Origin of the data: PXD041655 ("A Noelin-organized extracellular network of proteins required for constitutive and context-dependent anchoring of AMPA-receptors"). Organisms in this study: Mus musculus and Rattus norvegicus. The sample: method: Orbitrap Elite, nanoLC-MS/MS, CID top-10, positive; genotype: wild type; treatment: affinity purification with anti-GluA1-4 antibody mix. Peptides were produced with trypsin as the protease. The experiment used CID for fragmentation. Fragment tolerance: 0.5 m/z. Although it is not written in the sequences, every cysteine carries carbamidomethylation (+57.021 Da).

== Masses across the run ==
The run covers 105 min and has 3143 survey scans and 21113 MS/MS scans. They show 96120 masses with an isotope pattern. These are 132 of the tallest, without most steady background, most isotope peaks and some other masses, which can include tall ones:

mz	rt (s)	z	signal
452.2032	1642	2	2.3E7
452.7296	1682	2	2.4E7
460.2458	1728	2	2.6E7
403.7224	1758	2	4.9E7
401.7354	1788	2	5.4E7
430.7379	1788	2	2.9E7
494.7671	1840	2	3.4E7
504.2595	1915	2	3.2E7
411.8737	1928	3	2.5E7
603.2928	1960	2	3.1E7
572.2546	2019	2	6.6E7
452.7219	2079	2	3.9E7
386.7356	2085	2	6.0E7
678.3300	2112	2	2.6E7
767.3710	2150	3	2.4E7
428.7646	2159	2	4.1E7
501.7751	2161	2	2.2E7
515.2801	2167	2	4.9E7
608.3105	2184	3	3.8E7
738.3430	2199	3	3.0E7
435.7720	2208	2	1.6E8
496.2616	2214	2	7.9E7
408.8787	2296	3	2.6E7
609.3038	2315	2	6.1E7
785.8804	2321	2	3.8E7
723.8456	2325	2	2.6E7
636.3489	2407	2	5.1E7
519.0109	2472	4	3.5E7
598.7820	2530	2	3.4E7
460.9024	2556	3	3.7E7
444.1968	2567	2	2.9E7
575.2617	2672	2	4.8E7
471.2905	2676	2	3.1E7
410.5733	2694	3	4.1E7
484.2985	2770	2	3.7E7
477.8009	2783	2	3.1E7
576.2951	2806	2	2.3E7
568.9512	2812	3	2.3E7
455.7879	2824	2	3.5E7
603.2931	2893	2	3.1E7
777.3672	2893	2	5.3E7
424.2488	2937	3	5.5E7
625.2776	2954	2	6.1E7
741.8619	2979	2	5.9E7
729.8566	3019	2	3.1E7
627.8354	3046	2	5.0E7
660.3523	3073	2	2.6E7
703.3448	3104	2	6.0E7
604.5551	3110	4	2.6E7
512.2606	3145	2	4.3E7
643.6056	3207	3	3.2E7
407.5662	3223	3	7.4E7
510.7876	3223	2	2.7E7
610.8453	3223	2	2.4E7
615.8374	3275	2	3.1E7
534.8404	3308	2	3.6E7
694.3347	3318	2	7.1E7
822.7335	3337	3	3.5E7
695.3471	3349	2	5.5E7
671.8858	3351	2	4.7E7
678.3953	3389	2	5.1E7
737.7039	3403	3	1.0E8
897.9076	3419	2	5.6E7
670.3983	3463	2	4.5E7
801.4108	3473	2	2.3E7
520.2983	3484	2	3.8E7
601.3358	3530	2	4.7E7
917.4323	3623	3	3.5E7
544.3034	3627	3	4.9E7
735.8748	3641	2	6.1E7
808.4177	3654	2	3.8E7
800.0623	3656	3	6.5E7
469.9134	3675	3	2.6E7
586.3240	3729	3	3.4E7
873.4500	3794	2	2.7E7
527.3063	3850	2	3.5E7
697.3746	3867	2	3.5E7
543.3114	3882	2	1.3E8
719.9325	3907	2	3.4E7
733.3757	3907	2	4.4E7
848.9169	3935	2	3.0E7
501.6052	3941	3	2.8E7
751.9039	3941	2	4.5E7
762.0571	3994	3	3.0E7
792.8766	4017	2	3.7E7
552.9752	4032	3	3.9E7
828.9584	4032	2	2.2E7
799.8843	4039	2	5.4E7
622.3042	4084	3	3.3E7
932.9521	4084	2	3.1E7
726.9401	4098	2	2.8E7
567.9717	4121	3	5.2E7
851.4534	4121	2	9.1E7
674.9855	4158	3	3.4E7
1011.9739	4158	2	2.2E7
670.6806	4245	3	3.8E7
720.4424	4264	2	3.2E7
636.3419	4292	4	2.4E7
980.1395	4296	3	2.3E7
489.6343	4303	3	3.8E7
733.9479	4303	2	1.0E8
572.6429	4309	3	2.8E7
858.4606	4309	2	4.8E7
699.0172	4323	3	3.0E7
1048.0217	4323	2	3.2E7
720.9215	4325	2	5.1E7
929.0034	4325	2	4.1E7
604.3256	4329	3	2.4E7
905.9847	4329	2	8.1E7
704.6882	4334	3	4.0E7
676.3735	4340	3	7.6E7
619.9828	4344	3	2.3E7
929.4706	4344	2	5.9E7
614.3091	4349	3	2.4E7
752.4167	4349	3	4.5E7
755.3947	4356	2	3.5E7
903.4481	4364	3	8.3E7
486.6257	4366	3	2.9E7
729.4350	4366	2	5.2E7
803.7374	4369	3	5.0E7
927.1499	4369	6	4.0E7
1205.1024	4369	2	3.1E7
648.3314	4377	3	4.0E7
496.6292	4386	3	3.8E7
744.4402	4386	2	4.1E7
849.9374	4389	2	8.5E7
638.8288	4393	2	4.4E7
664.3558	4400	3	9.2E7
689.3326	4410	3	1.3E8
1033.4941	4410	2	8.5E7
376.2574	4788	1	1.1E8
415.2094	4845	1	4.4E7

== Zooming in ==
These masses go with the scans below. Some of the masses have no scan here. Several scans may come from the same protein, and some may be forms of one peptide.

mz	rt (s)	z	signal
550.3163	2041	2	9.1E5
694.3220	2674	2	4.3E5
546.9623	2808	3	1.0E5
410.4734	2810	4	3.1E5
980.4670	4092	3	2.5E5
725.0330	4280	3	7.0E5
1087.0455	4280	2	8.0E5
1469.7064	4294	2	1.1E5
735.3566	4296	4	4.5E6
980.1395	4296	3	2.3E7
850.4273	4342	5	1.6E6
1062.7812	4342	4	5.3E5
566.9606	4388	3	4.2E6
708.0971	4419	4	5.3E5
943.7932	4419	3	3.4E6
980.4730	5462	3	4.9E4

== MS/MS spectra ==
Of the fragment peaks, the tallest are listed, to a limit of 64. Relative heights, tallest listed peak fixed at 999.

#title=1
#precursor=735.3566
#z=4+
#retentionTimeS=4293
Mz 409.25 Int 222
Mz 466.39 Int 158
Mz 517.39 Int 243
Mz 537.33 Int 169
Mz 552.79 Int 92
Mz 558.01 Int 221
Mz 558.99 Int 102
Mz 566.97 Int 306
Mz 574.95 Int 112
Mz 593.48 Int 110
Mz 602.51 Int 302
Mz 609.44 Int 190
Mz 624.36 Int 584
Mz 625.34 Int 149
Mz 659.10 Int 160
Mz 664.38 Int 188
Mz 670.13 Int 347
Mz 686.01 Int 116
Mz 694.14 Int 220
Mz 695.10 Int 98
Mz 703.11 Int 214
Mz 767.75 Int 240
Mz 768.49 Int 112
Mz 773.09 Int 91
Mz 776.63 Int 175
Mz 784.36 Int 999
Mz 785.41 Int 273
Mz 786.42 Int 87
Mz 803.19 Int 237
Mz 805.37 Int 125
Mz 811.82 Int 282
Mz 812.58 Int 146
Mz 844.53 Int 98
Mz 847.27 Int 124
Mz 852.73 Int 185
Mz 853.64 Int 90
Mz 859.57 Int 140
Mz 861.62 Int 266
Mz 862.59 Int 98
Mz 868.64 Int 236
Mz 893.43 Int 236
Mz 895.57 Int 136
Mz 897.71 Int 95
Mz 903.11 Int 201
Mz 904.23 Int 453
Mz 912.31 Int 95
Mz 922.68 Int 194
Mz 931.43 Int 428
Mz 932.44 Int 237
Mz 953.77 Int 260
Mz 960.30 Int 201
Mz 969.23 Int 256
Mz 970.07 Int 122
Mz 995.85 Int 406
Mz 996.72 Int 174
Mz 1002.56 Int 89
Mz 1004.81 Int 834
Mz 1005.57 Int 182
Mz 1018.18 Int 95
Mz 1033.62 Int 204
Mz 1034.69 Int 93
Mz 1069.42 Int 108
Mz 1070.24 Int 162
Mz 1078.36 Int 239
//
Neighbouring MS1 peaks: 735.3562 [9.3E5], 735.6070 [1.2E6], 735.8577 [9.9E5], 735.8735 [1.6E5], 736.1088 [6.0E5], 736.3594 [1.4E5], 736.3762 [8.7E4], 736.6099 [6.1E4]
Best match: LTPHIDNLEVANSFAVTNAFCSQFSR (prob. 99%)
Labelled peaks: 409.25: y3+ | 537.33: y4+ | 624.36: y5+ | 784.36: y6+ | 931.43: y7+ | 466.39: y7++ | 1002.56: y8+ | 609.44: y10++ | 868.64: y15++ | 904.23: y16++ | 1018.18: y18++ | 1033.62: b9+ | 517.39: b9++ | 566.97: b10++ | 602.51: b11++ | 703.11: b13++ | 776.63: b14++ | 861.62: b16++ | 969.23: b18++ | 1004.81: b19++ | 625.34: y5+ 13C | 785.41: y6+ 13C | 932.44: y7+ 13C | 1034.69: b9+ 13C

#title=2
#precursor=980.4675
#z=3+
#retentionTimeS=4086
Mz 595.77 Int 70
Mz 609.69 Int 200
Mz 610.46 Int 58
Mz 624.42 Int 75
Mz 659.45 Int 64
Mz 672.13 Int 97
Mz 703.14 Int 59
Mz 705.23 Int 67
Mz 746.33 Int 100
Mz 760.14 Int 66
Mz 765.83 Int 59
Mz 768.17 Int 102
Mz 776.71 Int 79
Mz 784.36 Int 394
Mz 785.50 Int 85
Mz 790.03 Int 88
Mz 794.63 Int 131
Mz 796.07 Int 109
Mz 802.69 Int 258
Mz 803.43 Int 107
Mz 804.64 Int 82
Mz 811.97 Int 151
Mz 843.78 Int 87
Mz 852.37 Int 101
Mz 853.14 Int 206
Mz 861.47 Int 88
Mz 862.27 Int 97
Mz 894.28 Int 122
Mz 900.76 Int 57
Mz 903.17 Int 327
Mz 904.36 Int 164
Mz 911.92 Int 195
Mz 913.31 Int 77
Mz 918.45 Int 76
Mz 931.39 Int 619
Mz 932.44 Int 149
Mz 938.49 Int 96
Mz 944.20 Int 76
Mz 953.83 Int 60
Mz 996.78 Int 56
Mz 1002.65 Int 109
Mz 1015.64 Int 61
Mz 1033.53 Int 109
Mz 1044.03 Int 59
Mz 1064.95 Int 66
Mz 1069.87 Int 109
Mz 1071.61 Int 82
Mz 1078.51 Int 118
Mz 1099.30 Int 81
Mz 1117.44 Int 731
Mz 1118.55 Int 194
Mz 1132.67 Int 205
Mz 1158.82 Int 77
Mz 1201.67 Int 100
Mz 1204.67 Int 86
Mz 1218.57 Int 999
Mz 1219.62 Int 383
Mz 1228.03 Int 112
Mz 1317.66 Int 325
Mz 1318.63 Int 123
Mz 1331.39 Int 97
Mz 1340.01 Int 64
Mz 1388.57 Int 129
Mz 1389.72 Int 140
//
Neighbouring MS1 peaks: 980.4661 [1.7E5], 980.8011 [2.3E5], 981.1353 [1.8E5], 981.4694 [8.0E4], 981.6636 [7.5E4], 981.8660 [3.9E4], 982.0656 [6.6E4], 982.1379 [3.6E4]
Against scan 1, the neutral mass is about 0.98 Da heavier. The peaks in common include that scan's b9+, b13++, b16++, y5+, y6+ and y7+.
Best match: LTPHIDNLEVANSFAVTN[Deamidated]AFCSQFSR (prob. 98%)
Labelled peaks: 624.42: y5+ | 784.36: y6+ | 931.39: y7+ | 1117.44: y9+ | 1218.57: y10+ | 1388.57: y12+ | 953.83: y17++ | 1033.53: b9+ | 1132.67: b10+ | 703.14: b13++ | 861.47: b16++ | 911.92: b17++ | 1078.51: b20++ | 1158.82: b21++ | 913.31: y7-H2O+ | 811.97: y14++ or b15++ | 903.17: b17-H2O++ or y24-H2O+++ | 1317.66: b12+ or y11+ | 785.50: y6+ 13C | 932.44: y7+ 13C | 1118.55: y9+ 13C | 1219.62: y10+ 13C | 1389.72: y12+ 13C

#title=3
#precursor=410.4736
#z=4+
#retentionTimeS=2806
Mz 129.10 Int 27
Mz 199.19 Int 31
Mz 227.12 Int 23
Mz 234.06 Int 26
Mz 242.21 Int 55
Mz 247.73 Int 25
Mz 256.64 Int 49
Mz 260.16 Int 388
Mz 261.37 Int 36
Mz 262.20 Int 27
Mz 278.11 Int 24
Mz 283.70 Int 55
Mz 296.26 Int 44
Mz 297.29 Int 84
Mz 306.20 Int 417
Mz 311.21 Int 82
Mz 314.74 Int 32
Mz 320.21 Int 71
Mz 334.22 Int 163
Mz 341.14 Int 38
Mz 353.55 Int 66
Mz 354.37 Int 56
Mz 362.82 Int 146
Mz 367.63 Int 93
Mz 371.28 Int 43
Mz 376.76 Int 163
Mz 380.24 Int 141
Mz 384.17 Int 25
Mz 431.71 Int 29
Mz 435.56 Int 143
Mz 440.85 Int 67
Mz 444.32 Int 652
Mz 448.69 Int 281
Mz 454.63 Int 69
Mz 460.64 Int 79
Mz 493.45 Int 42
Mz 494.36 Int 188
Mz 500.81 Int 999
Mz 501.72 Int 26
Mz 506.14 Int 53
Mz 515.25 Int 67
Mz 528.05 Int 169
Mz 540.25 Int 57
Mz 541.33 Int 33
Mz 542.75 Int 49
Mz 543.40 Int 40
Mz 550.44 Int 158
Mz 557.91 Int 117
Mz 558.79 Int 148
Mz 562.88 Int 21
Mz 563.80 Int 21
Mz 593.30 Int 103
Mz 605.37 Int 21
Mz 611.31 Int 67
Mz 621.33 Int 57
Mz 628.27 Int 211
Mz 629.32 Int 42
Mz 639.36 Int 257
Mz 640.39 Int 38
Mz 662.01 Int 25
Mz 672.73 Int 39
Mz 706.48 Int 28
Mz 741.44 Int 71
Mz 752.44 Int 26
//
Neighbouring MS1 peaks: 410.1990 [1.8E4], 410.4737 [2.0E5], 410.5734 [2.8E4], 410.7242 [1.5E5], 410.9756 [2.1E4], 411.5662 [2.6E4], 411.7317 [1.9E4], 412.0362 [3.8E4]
Best match: GTHPFVIQMRPDLK (prob. 99%)
Labelled peaks: 260.16: y2+ | 628.27: y5+ | 380.24: y6++ | 444.32: y7++ | 500.81: y8++ | 334.22: y8+++ | 550.44: y9++ | 448.69: y11+++ | 494.36: y12+++ | 528.05: y13+++ | 540.25: b5+ | 639.36: b6+ | 752.44: b7+ | 376.76: b7++ | 278.11: b3-H2O+ | 621.33: b6-H2O+ | 367.63: b7-H2O++ or y9+++ | 629.32: y5+ 13C | 640.39: b6+ 13C

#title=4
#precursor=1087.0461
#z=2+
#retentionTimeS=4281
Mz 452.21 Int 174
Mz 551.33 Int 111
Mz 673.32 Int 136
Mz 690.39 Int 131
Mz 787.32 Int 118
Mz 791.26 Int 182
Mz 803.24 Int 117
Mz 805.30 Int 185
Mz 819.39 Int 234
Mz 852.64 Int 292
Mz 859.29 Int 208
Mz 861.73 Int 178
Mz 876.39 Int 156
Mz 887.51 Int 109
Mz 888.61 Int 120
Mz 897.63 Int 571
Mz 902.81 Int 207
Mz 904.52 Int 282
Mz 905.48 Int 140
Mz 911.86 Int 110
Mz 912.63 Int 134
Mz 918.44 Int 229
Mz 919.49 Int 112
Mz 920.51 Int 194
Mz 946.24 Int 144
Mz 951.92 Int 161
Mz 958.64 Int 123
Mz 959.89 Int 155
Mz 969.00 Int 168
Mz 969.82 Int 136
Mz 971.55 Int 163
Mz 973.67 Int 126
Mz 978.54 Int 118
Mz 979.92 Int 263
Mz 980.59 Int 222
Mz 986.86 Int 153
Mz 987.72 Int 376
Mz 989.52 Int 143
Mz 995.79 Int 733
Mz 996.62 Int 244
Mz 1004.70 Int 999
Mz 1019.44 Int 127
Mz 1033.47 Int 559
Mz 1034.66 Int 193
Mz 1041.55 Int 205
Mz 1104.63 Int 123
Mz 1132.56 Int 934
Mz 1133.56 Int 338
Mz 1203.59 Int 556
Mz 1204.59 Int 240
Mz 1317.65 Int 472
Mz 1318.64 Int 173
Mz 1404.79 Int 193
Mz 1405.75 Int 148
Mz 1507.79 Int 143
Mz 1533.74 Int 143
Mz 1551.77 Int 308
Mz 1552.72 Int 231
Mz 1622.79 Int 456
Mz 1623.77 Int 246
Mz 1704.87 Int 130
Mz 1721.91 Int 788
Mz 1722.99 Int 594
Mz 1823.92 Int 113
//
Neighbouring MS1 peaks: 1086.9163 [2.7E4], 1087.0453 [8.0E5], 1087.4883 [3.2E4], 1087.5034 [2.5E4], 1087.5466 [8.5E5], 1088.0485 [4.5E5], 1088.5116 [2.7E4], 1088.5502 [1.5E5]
Against scan 1, the neutral mass is about 765.32 Da lighter. The peaks in common include that scan's b9+, b18++ and b19++.
Best match: LTPHIDNLEVANSFAVTNAF (prob. 99%)
Labelled peaks: 452.21: y4+ | 551.33: y5+ | 1041.55: y10+ | 979.92: y18++ | 791.26: b7+ | 904.52: b8+ | 1033.47: b9+ | 1132.56: b10+ | 1203.59: b11+ | 1317.65: b12+ | 1404.79: b13+ | 1551.77: b14+ | 1622.79: b15+ | 1721.91: b16+ | 969.00: b18++ | 1004.70: b19++ | 887.51: b8-NH3+ | 1533.74: b14-H2O+ | 1704.87: b16-NH3+ | 876.39: a8+ | 1104.63: a10+ | 905.48: b8+ 13C | 1034.66: b9+ 13C | 1133.56: b10+ 13C | 1204.59: b11+ 13C | 1318.64: b12+ 13C | 1405.75: b13+ 13C | 1552.72: b14+ 13C | 1623.77: b15+ 13C | 1722.99: b16+ 13C

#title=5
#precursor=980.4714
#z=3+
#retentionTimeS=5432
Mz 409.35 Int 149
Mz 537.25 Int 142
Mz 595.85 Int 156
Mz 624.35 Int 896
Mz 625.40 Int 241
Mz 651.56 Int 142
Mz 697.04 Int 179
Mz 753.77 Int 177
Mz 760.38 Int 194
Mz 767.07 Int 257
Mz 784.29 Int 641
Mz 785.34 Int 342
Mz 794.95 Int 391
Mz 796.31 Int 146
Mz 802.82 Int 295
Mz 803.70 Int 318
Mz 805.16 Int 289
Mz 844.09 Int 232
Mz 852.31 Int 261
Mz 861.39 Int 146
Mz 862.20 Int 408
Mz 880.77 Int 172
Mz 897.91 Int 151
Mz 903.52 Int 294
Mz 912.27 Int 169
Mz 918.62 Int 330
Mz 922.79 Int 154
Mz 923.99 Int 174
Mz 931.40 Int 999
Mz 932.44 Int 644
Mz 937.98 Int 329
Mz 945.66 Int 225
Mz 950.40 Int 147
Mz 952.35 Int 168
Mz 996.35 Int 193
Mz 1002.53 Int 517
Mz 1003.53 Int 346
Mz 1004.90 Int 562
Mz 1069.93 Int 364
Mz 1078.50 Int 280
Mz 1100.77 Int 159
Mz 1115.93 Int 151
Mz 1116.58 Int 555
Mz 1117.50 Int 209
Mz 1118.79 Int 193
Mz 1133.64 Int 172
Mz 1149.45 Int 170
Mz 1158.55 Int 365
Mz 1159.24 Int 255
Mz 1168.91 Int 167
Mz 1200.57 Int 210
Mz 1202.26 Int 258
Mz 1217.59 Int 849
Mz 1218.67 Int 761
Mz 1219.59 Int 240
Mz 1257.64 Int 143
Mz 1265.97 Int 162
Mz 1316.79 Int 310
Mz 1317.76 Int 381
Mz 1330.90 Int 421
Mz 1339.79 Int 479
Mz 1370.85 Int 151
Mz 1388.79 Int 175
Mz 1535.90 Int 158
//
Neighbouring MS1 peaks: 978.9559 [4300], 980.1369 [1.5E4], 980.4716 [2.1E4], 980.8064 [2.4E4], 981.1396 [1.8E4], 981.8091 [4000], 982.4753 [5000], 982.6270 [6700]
Best match: LTPHIDN[Deamidated]LEVANSFAVTNAFCSQFSR (prob. 45%); else LTPHIDNLEVANSFAVTN[Deamidated]AFCSQFSR (prob. 15%); else LTPHIDNLEVAN[Deamidated]SFAVTNAFCSQFSR (prob. 10%)
The peaks do not settle the modification site.
Labelled peaks under the best match: 409.35: y3+ | 537.25: y4+ | 624.35: y5+ | 784.29: y6+ | 931.40: y7+ | 1002.53: y8+ | 1116.58: y9+ | 1217.59: y10+ | 1316.79: y11+ | 1133.64: b10+ | 862.20: b16++ | 1004.90: b19++ | 1078.50: b20++ | 1158.55: b21++ | 1202.26: b22++ | 1339.79: b24++ | 1200.57: y10-NH3+ | 1330.90: b24-H2O++ | 625.40: y5+ 13C | 785.34: y6+ 13C | 932.44: y7+ 13C | 1003.53: y8+ 13C | 1117.50: y9+ 13C | 1218.67: y10+ 13C

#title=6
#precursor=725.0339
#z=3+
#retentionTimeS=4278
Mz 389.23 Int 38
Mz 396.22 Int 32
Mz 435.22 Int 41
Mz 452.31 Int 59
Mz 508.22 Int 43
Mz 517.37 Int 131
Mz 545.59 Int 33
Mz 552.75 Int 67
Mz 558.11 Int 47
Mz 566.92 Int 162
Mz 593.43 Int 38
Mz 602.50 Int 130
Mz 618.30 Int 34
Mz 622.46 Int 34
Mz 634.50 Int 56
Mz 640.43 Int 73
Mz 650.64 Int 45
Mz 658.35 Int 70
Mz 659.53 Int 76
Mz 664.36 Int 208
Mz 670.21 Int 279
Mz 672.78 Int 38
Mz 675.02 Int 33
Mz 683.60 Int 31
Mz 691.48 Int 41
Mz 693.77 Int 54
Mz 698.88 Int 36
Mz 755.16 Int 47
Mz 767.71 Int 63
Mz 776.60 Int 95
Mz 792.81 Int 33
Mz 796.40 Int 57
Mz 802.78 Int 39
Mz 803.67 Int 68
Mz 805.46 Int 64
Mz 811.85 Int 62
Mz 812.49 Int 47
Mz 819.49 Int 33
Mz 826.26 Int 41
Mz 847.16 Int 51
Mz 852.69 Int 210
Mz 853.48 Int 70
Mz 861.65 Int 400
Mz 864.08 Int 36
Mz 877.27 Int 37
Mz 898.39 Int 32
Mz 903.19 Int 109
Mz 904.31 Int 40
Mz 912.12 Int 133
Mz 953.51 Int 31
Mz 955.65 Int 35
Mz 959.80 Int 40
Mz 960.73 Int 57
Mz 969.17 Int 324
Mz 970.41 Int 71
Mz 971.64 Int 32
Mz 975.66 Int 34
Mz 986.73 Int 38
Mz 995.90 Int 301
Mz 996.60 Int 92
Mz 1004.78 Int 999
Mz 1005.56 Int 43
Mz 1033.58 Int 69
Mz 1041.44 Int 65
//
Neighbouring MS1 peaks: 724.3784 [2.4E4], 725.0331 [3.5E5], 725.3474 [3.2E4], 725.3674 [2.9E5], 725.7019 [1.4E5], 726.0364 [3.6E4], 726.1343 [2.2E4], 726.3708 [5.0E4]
Same neutral mass as scan 4, in a different charge state and at about the same time. Shared peaks include scan 4's b9+, b18++, b19++, y4+ and y10+.
Best match: LTPHIDNLEVANSFAVTNAF (prob. 99%)
Labelled peaks: 452.31: y4+ | 1041.44: y10+ | 1033.58: b9+ | 517.37: b9++ | 566.92: b10++ | 602.50: b11++ | 776.60: b14++ | 861.65: b16++ | 912.12: b17++ | 969.17: b18++ | 1004.78: b19++ | 852.69: b16-H2O++ | 903.19: b17-H2O++ | 995.90: b19-H2O++ or b19-NH3++

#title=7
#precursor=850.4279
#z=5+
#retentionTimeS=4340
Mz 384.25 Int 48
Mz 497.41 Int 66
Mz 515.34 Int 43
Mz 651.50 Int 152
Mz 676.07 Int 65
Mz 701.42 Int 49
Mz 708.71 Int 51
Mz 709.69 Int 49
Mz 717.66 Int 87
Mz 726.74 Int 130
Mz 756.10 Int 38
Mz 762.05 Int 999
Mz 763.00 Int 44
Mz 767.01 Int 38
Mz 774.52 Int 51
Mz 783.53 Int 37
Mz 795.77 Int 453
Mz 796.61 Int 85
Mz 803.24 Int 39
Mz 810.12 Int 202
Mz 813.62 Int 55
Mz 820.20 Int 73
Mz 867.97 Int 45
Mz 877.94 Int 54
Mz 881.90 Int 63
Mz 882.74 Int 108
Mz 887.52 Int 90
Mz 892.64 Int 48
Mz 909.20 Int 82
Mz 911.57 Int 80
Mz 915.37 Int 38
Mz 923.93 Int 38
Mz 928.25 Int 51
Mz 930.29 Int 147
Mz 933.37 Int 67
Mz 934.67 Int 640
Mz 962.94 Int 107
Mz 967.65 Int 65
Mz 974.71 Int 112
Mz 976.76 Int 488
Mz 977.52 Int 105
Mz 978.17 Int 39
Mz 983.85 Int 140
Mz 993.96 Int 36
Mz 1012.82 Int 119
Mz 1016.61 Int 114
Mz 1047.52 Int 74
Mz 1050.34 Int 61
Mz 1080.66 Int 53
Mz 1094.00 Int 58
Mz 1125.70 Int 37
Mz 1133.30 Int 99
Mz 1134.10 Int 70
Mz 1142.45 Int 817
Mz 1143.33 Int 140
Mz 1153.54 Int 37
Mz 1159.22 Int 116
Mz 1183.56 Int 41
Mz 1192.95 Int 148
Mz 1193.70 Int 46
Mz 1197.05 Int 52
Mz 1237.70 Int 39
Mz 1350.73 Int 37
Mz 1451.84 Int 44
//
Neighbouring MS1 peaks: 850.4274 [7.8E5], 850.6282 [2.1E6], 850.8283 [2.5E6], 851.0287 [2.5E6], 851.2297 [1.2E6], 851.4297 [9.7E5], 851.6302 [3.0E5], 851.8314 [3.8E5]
Best match: SVNTITSFCGTLHVSFITPSFPTDGTHPFVIQMRPDLK (prob. 90%)
Labelled peaks: 887.52: y7+ | 976.76: y17++ | 1142.45: y20++ | 762.05: y20+++ | 1192.95: y21++ | 795.77: y21+++ | 911.57: y24+++ | 515.34: b5+ | 1133.30: y20-H2O++ | 384.25: b4-H2O+ | 974.71: b18-H2O++ | 983.85: b18++ or y26-H2O+++

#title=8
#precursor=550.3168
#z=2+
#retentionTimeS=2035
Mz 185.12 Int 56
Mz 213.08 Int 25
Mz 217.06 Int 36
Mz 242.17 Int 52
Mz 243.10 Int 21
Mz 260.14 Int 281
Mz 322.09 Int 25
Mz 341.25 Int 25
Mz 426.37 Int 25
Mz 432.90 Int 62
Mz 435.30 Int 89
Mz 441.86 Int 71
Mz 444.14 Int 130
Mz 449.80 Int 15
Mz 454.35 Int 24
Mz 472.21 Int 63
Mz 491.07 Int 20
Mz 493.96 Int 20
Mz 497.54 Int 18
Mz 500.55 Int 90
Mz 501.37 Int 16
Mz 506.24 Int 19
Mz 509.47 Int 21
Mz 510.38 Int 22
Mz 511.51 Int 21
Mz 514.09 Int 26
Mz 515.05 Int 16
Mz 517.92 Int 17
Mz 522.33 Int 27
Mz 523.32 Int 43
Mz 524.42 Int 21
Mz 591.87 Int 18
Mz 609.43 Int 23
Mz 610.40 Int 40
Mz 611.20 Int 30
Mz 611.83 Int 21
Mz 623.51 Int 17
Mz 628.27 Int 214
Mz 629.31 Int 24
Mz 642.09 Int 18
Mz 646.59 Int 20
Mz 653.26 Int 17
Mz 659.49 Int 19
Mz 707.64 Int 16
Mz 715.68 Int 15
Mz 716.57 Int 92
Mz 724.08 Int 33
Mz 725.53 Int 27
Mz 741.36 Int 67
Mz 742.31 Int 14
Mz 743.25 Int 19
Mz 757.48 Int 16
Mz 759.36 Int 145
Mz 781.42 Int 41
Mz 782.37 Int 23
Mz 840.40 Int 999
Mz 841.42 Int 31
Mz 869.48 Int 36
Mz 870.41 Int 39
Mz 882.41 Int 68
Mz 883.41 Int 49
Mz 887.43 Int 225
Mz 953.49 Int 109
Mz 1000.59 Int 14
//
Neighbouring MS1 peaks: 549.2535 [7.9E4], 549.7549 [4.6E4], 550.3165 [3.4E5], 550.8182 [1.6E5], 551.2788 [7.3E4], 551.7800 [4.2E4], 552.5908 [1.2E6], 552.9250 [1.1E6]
Relative to scan 3, this peptide measures about 539.25 Da lighter. Shared peaks include that scan's y2+, y7++ and y8++. Shifted by that mass: that scan's b7+ to 213.08 (b2+ here).
Best match: VIQMRPDLK (prob. 99%)
Labelled peaks: 260.14: y2+ | 759.36: y6+ | 887.43: y7+ | 444.14: y7++ | 500.55: y8++ | 213.08: b2+ | 341.25: b3+ | 840.40: b7+ | 953.49: b8+ | 242.17: y2-H2O+ | 741.36: y6-H2O+ | 869.48: y7-H2O+ | 870.41: y7-NH3+ | 435.30: y7-H2O++ | 185.12: a2+ | 628.27: b5+ or y5+ | 841.42: b7+ 13C

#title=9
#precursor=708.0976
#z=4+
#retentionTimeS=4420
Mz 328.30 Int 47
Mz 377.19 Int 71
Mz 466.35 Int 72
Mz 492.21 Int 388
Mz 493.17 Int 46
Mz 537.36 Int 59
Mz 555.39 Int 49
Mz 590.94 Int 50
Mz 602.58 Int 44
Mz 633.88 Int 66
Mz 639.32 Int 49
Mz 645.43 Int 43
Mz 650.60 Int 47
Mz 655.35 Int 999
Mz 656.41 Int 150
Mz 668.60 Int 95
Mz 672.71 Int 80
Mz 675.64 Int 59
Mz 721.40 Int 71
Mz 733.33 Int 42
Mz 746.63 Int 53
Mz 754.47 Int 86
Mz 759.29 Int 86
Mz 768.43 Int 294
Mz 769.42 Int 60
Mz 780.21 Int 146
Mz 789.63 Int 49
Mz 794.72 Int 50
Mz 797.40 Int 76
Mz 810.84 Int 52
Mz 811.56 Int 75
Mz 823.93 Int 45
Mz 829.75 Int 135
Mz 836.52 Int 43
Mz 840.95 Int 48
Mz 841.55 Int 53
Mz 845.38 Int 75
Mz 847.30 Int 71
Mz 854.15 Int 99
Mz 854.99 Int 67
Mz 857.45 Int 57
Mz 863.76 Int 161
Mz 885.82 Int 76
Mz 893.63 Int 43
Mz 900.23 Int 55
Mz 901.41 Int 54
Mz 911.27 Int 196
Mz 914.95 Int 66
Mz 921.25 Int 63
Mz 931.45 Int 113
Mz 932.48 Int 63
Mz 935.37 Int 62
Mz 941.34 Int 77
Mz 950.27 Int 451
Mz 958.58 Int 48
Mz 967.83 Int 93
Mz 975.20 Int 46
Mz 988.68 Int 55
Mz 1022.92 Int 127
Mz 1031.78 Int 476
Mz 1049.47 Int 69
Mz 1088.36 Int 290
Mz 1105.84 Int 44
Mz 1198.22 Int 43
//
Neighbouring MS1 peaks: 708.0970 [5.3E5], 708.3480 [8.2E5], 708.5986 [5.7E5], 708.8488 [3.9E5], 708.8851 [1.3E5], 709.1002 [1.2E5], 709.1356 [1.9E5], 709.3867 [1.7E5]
Best match: GALLSLIEYYQWDKFAYLYDSDR (prob. 99%)
Labelled peaks: 377.19: y3+ | 492.21: y4+ | 655.35: y5+ | 768.43: y6+ | 931.45: y7+ | 639.32: y10++ | 854.15: y13++ | 759.29: y17+++ | 863.76: y20+++ | 555.39: b6+ | 668.60: b7+ | 840.95: b14++ | 950.27: b16++ | 1031.78: b17++ | 1088.36: b18++ | 537.36: b6-H2O+ | 1022.92: b17-H2O++ or b17-NH3++ | 493.17: y4+ 13C | 656.41: y5+ 13C | 769.42: y6+ 13C | 932.48: y7+ 13C

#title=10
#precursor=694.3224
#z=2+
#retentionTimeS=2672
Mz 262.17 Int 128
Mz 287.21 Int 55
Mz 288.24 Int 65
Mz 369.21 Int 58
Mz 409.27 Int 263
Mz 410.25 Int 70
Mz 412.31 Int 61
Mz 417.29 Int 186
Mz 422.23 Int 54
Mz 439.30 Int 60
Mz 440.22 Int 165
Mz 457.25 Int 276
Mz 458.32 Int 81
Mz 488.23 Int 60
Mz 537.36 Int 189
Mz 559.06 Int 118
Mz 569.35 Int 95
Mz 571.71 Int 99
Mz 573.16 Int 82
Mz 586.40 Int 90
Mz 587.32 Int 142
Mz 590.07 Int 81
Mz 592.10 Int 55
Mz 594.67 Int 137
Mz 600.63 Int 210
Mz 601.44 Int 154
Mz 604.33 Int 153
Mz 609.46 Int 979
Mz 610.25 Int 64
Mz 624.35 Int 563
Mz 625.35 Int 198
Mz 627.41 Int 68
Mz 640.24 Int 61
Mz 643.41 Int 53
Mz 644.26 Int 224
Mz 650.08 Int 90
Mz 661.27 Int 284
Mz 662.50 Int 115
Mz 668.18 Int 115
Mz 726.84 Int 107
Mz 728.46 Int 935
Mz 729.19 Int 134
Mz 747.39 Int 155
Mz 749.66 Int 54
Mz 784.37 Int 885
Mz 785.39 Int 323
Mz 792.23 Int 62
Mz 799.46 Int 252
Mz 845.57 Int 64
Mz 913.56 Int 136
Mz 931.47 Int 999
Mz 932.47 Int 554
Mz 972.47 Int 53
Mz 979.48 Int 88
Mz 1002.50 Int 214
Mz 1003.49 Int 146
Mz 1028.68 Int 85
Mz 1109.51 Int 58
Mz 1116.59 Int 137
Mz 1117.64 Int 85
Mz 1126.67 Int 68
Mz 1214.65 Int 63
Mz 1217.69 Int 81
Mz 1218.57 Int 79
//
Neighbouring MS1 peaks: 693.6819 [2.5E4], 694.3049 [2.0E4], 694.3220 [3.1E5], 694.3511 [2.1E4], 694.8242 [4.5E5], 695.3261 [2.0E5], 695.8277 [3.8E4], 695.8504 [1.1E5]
Relative to scan 1, this peptide measures about 1550.77 Da lighter. Recurring here: that scan's y3+, y4+, y5+, y6+, y7+, y8+ and y10++.
Best match: AVTNAFCSQFSR (prob. 99%)
Labelled peaks: 262.17: y2+ | 409.27: y3+ | 537.36: y4+ | 624.35: y5+ | 784.37: y6+ | 931.47: y7+ | 1002.50: y8+ | 1116.59: y9+ | 559.06: y9++ | 1217.69: y10+ | 609.46: y10++ | 457.25: b5+ | 604.33: b6+ | 979.48: b9+ | 1126.67: b10+ | 369.21: b4-NH3+ | 439.30: b5-H2O+ | 440.22: b5-NH3+ | 586.40: b6-H2O+ | 587.32: b6-NH3+ | 747.39: b7-NH3+ | 1109.51: b10-NH3+ | 410.25: y3+ 13C | 458.32: b5+ 13C | 625.35: y5+ 13C | 785.39: y6+ 13C | 932.47: y7+ 13C | 1003.49: y8+ 13C | 1117.64: y9+ 13C | 1218.57: y10+ 13C

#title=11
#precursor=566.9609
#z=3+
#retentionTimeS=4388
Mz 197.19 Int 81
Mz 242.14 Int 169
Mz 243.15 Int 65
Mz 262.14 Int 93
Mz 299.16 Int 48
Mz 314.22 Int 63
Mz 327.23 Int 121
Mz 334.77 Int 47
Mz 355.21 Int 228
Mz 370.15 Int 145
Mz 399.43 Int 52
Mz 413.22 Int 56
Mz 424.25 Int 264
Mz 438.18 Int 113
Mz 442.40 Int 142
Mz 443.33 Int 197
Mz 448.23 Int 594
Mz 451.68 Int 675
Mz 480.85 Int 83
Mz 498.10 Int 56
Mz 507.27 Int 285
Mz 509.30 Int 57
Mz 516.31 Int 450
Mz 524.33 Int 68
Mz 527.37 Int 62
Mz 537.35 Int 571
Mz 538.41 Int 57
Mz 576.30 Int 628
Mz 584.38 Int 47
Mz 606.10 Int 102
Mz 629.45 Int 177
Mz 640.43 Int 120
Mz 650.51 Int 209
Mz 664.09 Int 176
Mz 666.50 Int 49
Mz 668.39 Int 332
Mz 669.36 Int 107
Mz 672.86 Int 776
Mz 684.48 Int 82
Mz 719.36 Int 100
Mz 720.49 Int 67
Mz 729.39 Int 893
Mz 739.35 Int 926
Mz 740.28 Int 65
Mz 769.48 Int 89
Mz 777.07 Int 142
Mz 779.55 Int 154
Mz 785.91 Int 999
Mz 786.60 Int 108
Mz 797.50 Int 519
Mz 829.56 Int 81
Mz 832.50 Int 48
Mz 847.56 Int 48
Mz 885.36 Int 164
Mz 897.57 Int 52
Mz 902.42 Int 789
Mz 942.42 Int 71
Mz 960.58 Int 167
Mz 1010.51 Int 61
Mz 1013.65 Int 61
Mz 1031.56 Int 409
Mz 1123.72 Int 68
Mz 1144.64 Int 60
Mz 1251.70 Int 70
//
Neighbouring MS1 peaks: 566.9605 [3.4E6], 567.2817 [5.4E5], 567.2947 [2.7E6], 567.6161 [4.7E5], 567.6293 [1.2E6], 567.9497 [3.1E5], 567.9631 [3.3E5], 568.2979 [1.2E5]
Best match: GALLSLIEYYQWDK (prob. 99%)
Labelled peaks: 262.14: y2+ | 448.23: y3+ | 576.30: y4+ | 739.35: y5+ | 370.15: y5++ | 902.42: y6+ | 451.68: y6++ | 1031.56: y7+ | 516.31: y7++ | 1144.64: y8+ | 629.45: y9++ | 672.86: y10++ | 729.39: y11++ | 785.91: y12++ | 242.14: b3+ | 355.21: b4+ | 442.40: b5+ | 668.39: b7+ | 334.77: b7++ | 797.50: b8+ | 399.43: b8++ | 960.58: b9+ | 480.85: b9++ | 1123.72: b10+ | 1251.70: b11+ | 719.36: b12++ | 885.36: y6-NH3+ | 507.27: y7-H2O++ | 424.25: b5-H2O+ | 537.35: b6-H2O+ | 650.51: b7-H2O+ | 779.55: b8-H2O+ | 327.23: a4+ | 527.37: a6+ | 777.07: b13++ or y12-H2O++ | 538.41: b6-H2O+ 13C | 669.36: b7+ 13C | 740.28: y5+ 13C

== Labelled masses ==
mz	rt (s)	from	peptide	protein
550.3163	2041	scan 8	VIQMRPDLK	Gria2
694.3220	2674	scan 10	AVTNAFCSQFSR	Gria2
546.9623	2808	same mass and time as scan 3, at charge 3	GTHPFVIQMRPDLK	Gria2
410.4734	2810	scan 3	GTHPFVIQMRPDLK	Gria2
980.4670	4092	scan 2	LTPHIDNLEVANSFAVTN[Deamidated]AFCSQFSR	Gria2
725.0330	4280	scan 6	LTPHIDNLEVANSFAVTNAF	Gria2
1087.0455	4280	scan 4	LTPHIDNLEVANSFAVTNAF	Gria2
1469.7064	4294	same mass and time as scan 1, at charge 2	LTPHIDNLEVANSFAVTNAFCSQFSR	Gria2
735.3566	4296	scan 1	LTPHIDNLEVANSFAVTNAFCSQFSR	Gria2
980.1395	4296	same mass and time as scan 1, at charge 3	LTPHIDNLEVANSFAVTNAFCSQFSR	Gria2
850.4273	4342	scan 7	SVNTITSFCGTLHVSFITPSFPTDGTHPFVIQMRPDLK	Gria2
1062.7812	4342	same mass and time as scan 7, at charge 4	SVNTITSFCGTLHVSFITPSFPTDGTHPFVIQMRPDLK	Gria2
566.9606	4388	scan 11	GALLSLIEYYQWDK	Gria2
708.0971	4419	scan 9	GALLSLIEYYQWDKFAYLYDSDR	Gria2
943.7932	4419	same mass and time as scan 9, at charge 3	GALLSLIEYYQWDKFAYLYDSDR	Gria2
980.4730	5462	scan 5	LTPHIDN[Deamidated]LEVANSFAVTNAFCSQFSR (only a guess)	Gria2, if the peptide is right

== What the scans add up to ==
- Scans 1, 2, 3, 4, 6, 7, 8, 9, 10 and 11: 8 peptides of Glutamate receptor 2 (Gria2, P23819). These scans cover residues 58-83 and 96-156 of its 883 residues. Scan 5 may belong here too.